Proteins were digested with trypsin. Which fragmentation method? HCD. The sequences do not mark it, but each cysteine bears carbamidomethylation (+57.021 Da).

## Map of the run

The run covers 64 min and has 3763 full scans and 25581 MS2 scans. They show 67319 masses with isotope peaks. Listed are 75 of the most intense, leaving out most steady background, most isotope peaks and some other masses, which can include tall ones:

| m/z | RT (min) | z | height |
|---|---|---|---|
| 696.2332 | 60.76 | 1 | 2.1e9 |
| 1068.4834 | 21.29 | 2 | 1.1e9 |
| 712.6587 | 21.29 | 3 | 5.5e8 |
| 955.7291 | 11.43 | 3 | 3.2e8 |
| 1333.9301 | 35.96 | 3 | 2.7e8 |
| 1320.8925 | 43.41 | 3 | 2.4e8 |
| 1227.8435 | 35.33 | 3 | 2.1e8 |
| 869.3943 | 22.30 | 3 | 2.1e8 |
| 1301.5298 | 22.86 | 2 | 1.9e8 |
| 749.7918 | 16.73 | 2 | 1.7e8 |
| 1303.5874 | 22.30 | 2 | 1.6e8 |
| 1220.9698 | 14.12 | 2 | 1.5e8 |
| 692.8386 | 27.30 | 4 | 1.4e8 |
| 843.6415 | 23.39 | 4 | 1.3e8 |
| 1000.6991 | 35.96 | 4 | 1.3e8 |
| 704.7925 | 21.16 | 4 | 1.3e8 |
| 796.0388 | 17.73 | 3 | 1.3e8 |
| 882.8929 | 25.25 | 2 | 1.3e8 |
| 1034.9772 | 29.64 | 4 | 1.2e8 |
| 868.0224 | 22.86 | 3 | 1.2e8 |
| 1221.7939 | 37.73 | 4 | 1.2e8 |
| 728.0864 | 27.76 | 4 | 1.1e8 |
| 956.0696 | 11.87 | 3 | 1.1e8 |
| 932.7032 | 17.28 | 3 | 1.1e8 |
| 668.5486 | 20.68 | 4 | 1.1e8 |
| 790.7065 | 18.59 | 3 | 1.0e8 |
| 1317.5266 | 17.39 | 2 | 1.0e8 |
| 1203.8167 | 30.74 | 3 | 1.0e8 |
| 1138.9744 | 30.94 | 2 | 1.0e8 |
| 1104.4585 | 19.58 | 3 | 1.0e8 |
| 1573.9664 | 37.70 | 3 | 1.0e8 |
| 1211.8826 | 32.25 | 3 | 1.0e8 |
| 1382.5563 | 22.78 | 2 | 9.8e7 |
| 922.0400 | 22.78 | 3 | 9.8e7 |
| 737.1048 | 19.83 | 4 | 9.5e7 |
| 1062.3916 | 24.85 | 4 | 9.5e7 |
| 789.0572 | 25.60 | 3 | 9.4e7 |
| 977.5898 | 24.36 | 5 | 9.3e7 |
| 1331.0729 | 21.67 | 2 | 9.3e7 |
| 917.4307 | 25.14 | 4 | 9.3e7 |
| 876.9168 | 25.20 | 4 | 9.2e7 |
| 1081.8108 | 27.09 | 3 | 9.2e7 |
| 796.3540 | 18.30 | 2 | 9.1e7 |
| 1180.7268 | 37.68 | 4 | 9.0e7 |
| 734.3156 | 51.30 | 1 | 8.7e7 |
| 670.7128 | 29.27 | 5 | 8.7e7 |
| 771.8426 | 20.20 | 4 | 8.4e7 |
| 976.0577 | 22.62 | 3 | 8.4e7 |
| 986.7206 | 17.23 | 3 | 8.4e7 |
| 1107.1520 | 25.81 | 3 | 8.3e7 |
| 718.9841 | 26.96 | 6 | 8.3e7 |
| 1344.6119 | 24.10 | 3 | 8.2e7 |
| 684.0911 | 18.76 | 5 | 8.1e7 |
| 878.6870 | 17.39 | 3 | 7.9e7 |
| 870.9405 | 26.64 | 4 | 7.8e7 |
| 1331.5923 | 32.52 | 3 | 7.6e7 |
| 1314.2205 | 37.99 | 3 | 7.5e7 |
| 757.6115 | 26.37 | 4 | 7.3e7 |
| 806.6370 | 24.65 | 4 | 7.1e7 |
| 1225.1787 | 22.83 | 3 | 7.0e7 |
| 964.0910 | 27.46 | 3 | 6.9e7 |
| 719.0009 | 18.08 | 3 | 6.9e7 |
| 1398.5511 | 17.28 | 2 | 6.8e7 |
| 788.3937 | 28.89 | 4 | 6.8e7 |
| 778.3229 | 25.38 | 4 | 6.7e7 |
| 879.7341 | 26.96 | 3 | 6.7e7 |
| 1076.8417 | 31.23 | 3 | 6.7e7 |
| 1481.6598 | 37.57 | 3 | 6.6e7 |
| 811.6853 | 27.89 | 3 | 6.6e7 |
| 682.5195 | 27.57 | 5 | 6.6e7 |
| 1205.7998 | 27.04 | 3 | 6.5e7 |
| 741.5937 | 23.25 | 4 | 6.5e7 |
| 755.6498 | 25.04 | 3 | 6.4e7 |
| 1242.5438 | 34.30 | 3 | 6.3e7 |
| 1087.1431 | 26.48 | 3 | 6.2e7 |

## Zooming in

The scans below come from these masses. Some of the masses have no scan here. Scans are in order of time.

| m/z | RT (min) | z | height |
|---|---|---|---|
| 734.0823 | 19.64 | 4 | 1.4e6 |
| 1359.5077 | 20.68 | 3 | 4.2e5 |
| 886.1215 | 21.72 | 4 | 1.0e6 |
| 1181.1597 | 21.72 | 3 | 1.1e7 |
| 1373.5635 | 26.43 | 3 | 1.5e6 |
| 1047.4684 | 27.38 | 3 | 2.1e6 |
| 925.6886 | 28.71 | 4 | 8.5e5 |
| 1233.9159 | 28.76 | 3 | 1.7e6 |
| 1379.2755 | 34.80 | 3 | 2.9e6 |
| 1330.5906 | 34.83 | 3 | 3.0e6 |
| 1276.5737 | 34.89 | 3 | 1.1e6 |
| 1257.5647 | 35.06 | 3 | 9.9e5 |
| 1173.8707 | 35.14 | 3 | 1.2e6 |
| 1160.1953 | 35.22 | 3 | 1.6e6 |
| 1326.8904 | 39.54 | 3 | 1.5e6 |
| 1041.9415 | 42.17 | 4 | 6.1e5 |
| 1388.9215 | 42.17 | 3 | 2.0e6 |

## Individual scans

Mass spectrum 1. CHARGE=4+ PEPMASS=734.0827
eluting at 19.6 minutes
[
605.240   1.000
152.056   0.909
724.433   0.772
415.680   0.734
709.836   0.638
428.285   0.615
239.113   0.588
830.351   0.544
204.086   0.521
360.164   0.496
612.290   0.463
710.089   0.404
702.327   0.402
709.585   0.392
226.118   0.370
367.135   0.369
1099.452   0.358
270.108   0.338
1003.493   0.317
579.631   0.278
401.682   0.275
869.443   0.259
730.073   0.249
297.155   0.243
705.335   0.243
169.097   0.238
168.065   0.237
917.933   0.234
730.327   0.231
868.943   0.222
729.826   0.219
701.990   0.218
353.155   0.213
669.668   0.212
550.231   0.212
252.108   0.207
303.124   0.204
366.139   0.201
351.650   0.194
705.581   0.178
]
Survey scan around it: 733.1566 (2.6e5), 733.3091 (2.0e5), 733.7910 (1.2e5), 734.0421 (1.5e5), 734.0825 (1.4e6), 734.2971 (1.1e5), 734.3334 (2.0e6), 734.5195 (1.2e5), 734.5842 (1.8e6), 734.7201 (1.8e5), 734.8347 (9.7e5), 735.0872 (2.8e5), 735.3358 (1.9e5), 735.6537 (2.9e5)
Possible identities: unknown

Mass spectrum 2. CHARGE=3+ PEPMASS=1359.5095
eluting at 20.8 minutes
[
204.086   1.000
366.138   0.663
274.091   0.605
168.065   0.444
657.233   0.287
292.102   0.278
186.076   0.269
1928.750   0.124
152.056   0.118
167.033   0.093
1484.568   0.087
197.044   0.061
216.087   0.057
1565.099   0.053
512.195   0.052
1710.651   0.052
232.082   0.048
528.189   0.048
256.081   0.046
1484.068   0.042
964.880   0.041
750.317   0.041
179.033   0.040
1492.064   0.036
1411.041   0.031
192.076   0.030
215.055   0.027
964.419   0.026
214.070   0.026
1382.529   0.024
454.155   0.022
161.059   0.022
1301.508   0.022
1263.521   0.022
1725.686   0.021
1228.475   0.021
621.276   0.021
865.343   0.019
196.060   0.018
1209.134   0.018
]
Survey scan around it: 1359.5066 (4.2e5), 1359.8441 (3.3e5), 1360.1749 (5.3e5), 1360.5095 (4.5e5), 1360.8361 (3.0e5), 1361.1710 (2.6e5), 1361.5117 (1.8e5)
Possible identities:
  VN(+2350.83)GSCEDVDECATGGR (90%)
Peak labels: {"ox HexNAc-2H2O": 168.07, "ox HexNAc-H2O": 186.08, "ox HexNAc": 204.09, "ox NeuAc-H2O": 274.09, "ox NeuAc": 292.10, "ox HexHexNAc": 366.14, "ox HexHexNAcFuc": 512.20, "ox Hex2HexNAc": 528.19, "y6": 621.28, "ox HexHexNAcNeuAc": 657.23, "y7": 750.32, "y8": 865.34, "y9": 964.42, "Y1(2+)": 964.88, "Y4(2+)": 1228.48, "Y0": 1725.69, "Y1": 1928.75}

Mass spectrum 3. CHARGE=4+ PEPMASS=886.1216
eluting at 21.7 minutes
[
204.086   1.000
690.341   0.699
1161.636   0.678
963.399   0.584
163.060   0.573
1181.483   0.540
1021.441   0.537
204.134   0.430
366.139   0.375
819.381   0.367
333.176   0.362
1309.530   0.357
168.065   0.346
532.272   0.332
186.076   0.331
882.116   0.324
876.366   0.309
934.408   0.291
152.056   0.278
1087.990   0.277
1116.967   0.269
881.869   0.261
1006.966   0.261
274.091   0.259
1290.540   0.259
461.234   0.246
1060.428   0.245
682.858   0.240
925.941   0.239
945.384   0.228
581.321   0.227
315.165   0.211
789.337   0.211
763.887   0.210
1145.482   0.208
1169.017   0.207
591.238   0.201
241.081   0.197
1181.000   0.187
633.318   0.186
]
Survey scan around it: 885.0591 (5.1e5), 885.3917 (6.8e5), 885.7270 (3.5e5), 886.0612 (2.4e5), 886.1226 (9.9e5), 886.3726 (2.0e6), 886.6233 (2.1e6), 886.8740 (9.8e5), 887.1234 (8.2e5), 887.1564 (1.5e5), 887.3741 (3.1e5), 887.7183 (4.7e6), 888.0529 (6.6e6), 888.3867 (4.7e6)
Possible identities:
  KEGGGDSSASSPTEEEQEQGEIGACSDEGTAQEGK (99%)
Peak labels: {"y2": 204.13, "b3": 315.17, "y3": 333.18, "y4": 461.23, "y5": 532.27, "y11(2+)": 591.24, "y6": 633.32, "y7": 690.34, "b9": 789.34, "y8": 819.38, "b10": 876.37, "parent-NH3(4+)": 881.87, "parent-NH3(4+) iso1": 882.12, "y9": 934.41, "b11-H2O": 945.38, "b11": 963.40, "y10": 1021.44, "b21(2+)": 1060.43, "b22(2+)": 1116.97, "b23(2+)": 1145.48, "b24(2+)": 1181.00, "b14": 1290.54, "y13": 1309.53}

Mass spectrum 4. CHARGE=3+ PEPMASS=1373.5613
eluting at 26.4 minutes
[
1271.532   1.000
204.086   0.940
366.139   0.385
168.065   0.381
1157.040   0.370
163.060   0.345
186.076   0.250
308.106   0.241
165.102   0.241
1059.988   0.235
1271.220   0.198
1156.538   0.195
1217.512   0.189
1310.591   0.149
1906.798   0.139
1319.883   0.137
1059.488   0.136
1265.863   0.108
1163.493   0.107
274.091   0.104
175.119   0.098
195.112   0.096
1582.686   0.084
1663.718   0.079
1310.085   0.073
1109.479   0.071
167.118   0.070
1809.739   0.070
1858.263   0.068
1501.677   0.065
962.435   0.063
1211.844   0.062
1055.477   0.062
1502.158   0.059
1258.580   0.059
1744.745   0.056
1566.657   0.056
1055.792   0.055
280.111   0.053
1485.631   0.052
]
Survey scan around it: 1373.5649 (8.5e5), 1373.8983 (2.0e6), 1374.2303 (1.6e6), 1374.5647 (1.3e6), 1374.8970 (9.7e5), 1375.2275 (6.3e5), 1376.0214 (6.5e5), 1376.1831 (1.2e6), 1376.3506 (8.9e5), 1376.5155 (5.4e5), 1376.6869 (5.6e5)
Possible identities: unknown

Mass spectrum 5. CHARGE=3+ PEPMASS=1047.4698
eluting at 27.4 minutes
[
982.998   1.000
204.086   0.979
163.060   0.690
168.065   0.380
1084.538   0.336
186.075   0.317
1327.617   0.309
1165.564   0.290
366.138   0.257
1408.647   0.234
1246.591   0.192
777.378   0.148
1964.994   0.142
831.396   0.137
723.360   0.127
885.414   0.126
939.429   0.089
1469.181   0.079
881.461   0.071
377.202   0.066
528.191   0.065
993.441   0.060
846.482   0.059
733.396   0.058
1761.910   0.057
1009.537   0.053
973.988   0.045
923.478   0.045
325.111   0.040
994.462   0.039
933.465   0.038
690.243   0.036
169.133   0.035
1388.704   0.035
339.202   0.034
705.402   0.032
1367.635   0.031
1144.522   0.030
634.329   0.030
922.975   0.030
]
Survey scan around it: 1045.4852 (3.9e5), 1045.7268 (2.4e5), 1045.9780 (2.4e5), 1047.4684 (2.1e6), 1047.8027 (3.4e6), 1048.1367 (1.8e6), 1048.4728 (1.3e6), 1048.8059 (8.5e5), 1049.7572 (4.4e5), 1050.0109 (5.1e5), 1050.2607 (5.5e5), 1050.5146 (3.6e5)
Possible identities:
  VPLQSAHLYYN(+1378.48)VTEK (90%)
Peak labels: {"ox HexNAc-2H2O": 168.07, "a2": 169.13, "ox HexNAc-H2O": 186.08, "ox HexNAc": 204.09, "internal-PLQ": 339.20, "ox HexHexNAc": 366.14, "y3": 377.20, "ox Hex2HexNAc": 528.19, "internal-PLQSAH": 634.33, "a7": 705.40, "Y2(3+)": 723.36, "b7": 733.40, "Y3(3+)": 777.38, "Y4(3+)": 831.40, "b8": 846.48, "Y0(2+)": 881.46, "Y5(3+)": 885.41, "Y1(2+)": 983.00, "b9": 1009.54, "Y2(2+)": 1084.54, "Y3(2+)": 1165.56, "Y4(2+)": 1246.59, "Y5(2+)": 1327.62, "Y0": 1761.91, "Y1": 1964.99}

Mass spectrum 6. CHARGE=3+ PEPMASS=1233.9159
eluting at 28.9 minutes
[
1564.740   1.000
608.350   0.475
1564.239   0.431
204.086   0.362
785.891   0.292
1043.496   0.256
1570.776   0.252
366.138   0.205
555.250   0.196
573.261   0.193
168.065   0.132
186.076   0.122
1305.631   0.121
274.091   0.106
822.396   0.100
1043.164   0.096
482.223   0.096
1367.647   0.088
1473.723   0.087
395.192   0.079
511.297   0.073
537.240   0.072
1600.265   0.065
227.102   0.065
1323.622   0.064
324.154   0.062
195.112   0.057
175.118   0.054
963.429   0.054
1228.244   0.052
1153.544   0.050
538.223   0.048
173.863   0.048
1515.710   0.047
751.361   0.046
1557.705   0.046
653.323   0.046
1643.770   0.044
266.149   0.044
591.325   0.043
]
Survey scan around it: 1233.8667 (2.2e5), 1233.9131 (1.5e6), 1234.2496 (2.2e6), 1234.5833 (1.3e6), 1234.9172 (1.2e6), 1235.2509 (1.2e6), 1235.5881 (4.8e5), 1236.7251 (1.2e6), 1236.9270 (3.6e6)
Possible identities:
  AGQGTSAPPEASPTAAPESSTSFPPAPTSGMSHPPPAAR (90%)
Peak labels: {"y1": 175.12, "internal-PP": 195.11, "internal-PE": 227.10, "internal-APP": 266.15, "internal-PPE": 324.15, "internal-APPE": 395.19, "internal-PPEAS": 482.22, "y5": 511.30, "b7-H2O": 555.25, "b7": 573.26, "y6-NH3": 591.33, "y6": 608.35, "y13(2+)": 653.32, "y16(2+)": 785.89, "y23(2+)": 1153.54, "parent-NH3(3+)": 1228.24, "y13": 1305.63, "b15": 1323.62, "y15": 1473.72, "y31(2+)": 1515.71, "y32(2+)": 1564.24, "y32(2+) iso1": 1564.74, "y16": 1570.78}

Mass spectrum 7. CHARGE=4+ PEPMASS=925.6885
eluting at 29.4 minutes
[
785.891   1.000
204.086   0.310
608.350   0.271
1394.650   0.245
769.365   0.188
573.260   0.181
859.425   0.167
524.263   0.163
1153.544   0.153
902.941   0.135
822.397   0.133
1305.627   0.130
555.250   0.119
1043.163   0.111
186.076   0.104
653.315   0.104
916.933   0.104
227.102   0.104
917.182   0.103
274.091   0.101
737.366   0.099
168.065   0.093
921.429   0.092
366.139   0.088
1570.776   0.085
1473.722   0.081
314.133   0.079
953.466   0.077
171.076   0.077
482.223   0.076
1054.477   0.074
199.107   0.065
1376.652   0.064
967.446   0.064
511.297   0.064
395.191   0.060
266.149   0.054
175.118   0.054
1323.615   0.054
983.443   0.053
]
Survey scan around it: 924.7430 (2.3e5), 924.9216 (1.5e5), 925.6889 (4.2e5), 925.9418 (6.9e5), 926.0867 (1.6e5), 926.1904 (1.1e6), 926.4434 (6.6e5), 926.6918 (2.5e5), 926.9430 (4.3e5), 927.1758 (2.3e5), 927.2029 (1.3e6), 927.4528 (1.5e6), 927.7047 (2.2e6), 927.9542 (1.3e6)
Same neutral mass as scan 6, at another charge and at about the same time. Shared peaks include that scan's y5, y6, y13, y13(2+), y15, y16, y16(2+) and y23(2+).
Possible identities:
  AGQGTSAPPEASPTAAPESSTSFPPAPTSGMSHPPPAAR (90%)
Peak labels: {"y1": 175.12, "internal-PT": 199.11, "internal-PE": 227.10, "internal-APP": 266.15, "internal-PES": 314.13, "internal-APPE": 395.19, "internal-PPEAS": 482.22, "y5": 511.30, "y16(3+)": 524.26, "b7-H2O": 555.25, "b7": 573.26, "y6": 608.35, "y13(2+)": 653.32, "y15(2+)": 737.37, "y23(3+)": 769.37, "y16(2+)": 785.89, "y17(2+)": 859.43, "y18(2+)": 902.94, "parent-NH3(4+)": 921.43, "y19(2+)": 953.47, "b11": 967.45, "y32(3+)": 1043.16, "b12": 1054.48, "y23(2+)": 1153.54, "y13": 1305.63, "b15": 1323.62, "b16": 1394.65, "y15": 1473.72, "y16": 1570.78}

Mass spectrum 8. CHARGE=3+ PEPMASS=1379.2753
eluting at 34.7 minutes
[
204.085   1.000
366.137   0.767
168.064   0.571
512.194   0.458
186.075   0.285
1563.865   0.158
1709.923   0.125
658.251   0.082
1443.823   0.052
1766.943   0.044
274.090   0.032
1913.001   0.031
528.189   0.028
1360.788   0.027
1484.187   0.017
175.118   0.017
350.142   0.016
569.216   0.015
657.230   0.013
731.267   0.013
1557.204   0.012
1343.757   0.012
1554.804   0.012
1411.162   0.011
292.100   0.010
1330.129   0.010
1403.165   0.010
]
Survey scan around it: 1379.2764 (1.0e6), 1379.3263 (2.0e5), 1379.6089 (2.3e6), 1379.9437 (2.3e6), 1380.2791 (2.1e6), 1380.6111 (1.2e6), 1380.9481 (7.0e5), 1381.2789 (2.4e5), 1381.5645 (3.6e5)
Possible identities: no reliable match

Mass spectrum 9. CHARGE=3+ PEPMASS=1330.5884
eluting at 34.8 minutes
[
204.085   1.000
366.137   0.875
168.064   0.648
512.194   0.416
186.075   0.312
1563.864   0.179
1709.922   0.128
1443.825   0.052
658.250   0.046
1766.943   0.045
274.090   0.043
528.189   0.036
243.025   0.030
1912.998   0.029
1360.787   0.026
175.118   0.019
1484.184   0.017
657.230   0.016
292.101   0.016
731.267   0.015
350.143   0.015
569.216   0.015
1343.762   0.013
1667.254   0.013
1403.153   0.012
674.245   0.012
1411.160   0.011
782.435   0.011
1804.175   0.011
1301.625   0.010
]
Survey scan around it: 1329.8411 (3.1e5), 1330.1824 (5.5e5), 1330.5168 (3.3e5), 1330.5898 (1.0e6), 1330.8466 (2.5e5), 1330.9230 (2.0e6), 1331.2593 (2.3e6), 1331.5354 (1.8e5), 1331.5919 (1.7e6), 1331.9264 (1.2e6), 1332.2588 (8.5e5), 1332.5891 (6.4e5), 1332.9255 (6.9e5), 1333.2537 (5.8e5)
Possible identities: no confident match

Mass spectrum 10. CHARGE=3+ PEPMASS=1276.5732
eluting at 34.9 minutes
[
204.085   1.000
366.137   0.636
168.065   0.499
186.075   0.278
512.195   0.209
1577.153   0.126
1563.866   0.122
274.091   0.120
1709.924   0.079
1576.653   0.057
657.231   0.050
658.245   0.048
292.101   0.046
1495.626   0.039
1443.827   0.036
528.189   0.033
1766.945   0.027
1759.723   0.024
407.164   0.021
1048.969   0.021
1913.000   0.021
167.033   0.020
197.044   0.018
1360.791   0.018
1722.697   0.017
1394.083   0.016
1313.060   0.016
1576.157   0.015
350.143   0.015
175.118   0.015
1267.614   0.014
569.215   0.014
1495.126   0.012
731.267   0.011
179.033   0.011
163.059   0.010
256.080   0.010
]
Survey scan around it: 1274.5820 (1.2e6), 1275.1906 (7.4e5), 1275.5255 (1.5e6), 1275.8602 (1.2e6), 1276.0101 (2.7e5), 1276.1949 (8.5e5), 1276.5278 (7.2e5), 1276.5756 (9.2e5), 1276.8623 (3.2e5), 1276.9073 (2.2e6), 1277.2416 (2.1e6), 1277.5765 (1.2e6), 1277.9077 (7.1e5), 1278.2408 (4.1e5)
Possible identities: unknown

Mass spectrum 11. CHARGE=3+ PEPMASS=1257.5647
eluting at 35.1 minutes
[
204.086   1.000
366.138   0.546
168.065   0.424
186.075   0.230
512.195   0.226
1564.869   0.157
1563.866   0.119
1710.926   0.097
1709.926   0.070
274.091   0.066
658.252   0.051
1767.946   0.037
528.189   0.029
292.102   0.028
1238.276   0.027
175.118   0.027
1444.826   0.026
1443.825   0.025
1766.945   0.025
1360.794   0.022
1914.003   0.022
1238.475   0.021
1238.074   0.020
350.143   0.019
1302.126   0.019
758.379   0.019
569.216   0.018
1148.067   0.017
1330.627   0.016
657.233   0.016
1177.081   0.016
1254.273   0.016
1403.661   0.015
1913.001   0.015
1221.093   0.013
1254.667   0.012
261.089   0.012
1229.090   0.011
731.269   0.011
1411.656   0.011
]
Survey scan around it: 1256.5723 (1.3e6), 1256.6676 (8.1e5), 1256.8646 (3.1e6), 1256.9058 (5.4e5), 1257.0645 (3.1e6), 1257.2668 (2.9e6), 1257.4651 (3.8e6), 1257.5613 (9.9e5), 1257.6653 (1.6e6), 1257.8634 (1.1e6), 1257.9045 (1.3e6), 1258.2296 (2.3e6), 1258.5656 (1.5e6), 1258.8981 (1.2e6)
Possible identities: not identified

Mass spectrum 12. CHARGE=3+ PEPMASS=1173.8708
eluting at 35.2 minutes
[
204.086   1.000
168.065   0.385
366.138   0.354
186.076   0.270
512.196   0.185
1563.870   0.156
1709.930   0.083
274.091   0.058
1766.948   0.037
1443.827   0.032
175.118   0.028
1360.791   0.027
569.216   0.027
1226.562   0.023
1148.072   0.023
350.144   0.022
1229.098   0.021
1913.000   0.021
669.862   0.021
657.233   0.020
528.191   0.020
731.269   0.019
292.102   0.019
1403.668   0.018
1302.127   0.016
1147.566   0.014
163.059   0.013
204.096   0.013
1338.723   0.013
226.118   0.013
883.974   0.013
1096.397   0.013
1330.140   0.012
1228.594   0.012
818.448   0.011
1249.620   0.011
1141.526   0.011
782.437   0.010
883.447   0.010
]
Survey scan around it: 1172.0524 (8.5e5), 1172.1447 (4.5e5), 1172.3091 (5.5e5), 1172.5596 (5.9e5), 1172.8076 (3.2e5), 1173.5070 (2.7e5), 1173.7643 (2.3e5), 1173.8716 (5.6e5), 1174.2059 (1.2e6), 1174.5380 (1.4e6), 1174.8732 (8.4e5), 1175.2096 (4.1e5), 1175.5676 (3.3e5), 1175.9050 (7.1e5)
Possible identities: no confident match

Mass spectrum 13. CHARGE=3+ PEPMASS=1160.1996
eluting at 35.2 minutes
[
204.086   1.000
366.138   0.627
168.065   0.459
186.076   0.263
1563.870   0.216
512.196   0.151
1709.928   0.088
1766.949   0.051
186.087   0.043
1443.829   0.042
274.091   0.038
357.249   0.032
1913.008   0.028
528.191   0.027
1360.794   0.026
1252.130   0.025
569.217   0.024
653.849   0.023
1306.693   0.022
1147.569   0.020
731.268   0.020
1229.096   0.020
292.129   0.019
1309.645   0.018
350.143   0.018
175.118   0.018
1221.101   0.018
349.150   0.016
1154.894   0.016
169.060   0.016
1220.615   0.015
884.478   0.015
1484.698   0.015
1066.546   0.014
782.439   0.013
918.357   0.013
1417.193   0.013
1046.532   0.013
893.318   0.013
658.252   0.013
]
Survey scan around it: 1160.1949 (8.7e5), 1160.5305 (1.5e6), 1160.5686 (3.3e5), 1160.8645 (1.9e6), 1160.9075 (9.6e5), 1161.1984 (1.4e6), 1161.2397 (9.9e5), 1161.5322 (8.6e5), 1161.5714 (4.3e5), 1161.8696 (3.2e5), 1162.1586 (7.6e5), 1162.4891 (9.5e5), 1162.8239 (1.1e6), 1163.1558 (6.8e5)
Possible identities: unidentified

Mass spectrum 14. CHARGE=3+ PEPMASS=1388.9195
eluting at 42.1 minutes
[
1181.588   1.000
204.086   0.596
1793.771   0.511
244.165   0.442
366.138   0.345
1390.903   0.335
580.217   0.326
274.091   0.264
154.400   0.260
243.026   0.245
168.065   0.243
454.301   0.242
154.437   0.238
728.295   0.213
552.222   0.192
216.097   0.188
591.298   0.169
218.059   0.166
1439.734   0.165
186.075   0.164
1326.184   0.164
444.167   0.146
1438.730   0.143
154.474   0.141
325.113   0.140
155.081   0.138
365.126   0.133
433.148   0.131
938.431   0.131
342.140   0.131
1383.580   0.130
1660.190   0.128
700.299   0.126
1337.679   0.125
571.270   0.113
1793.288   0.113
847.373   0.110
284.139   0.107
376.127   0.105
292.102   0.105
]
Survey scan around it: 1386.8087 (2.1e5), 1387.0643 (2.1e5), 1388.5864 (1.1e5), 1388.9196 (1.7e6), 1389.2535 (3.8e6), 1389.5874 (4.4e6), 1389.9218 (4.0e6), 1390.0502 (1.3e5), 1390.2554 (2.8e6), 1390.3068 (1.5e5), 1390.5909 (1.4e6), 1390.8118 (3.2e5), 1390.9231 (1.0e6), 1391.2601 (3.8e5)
Possible identities:
  TNCGFPGITSDQCFDNGCCFDSSVTGVPWCFHPLPK (90%)
Peak labels: {"b2": 216.10, "y2": 244.17, "internal-CGF": 365.13, "b3": 376.13, "b4": 433.15, "internal-PWC": 444.17, "y4": 454.30, "a5": 552.22, "internal-PGITSD": 571.27, "b5": 580.22, "y9(2+)": 591.30, "internal-PWCFH": 728.30, "b8": 847.37, "y9": 1181.59, "y11": 1337.68, "y12": 1438.73, "y12 iso1": 1439.73}

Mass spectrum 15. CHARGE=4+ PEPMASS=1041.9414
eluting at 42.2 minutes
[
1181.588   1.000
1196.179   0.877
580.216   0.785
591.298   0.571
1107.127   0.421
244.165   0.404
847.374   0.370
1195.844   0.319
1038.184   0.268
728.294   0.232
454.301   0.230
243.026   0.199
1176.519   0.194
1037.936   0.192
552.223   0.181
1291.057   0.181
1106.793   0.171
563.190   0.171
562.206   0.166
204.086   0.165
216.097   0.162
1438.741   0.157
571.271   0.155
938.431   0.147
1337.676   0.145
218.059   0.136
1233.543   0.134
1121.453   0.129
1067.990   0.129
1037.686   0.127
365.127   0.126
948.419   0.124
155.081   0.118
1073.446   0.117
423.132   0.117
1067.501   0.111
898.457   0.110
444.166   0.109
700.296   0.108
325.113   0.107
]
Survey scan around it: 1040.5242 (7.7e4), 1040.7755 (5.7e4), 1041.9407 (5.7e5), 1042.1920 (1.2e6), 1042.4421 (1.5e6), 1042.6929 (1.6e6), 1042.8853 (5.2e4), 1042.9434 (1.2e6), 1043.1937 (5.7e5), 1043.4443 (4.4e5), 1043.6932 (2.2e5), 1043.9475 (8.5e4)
Same neutral mass as scan 14, at another charge and at about the same time. The peaks in common include scan 14's b2, b5, b8, y2, y4, y9, y9(2+) and y11.
Possible identities:
  TNCGFPGITSDQCFDNGCCFDSSVTGVPWCFHPLPK (90%)
Peak labels: {"internal-PG": 155.08, "b2": 216.10, "internal-CG": 218.06, "y2": 244.17, "internal-CGF": 365.13, "internal-CFD": 423.13, "internal-PWC": 444.17, "y4": 454.30, "a5": 552.22, "b5-H2O": 562.21, "b5-NH3": 563.19, "internal-PGITSD": 571.27, "b5": 580.22, "y9(2+)": 591.30, "internal-PWCFH": 728.29, "b8": 847.37, "y7": 898.46, "b9": 948.42, "parent-NH3(4+)": 1037.69, "parent-NH3(4+) iso1": 1037.94, "parent-NH3(4+) iso2": 1038.18, "y18(2+)": 1067.50, "y28(3+)": 1106.79, "y28(3+) iso1": 1107.13, "y9": 1181.59, "y31(3+)": 1195.84, "y31(3+) iso1": 1196.18, "y11": 1337.68}

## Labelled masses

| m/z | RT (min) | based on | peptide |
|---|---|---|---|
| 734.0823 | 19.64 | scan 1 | not assigned |
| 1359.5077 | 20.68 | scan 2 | VN(+2350.83)GSCEDVDECATGGR |
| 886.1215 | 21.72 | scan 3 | KEGGGDSSASSPTEEEQEQGEIGACSDEGTAQEGK |
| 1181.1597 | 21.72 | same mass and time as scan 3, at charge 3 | KEGGGDSSASSPTEEEQEQGEIGACSDEGTAQEGK |
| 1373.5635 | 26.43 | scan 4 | not assigned |
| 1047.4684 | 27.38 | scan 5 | VPLQSAHLYYN(+1378.48)VTEK |
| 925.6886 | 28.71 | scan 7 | AGQGTSAPPEASPTAAPESSTSFPPAPTSGMSHPPPAAR |
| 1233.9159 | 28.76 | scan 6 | AGQGTSAPPEASPTAAPESSTSFPPAPTSGMSHPPPAAR |
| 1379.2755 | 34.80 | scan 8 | not assigned |
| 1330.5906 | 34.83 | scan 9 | not assigned |
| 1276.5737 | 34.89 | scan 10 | not assigned |
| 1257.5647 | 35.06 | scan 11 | not assigned |
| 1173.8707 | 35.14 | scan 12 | not assigned |
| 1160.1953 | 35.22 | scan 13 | not assigned |
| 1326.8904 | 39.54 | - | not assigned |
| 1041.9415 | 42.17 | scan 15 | TNCGFPGITSDQCFDNGCCFDSSVTGVPWCFHPLPK |
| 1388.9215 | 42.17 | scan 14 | TNCGFPGITSDQCFDNGCCFDSSVTGVPWCFHPLPK |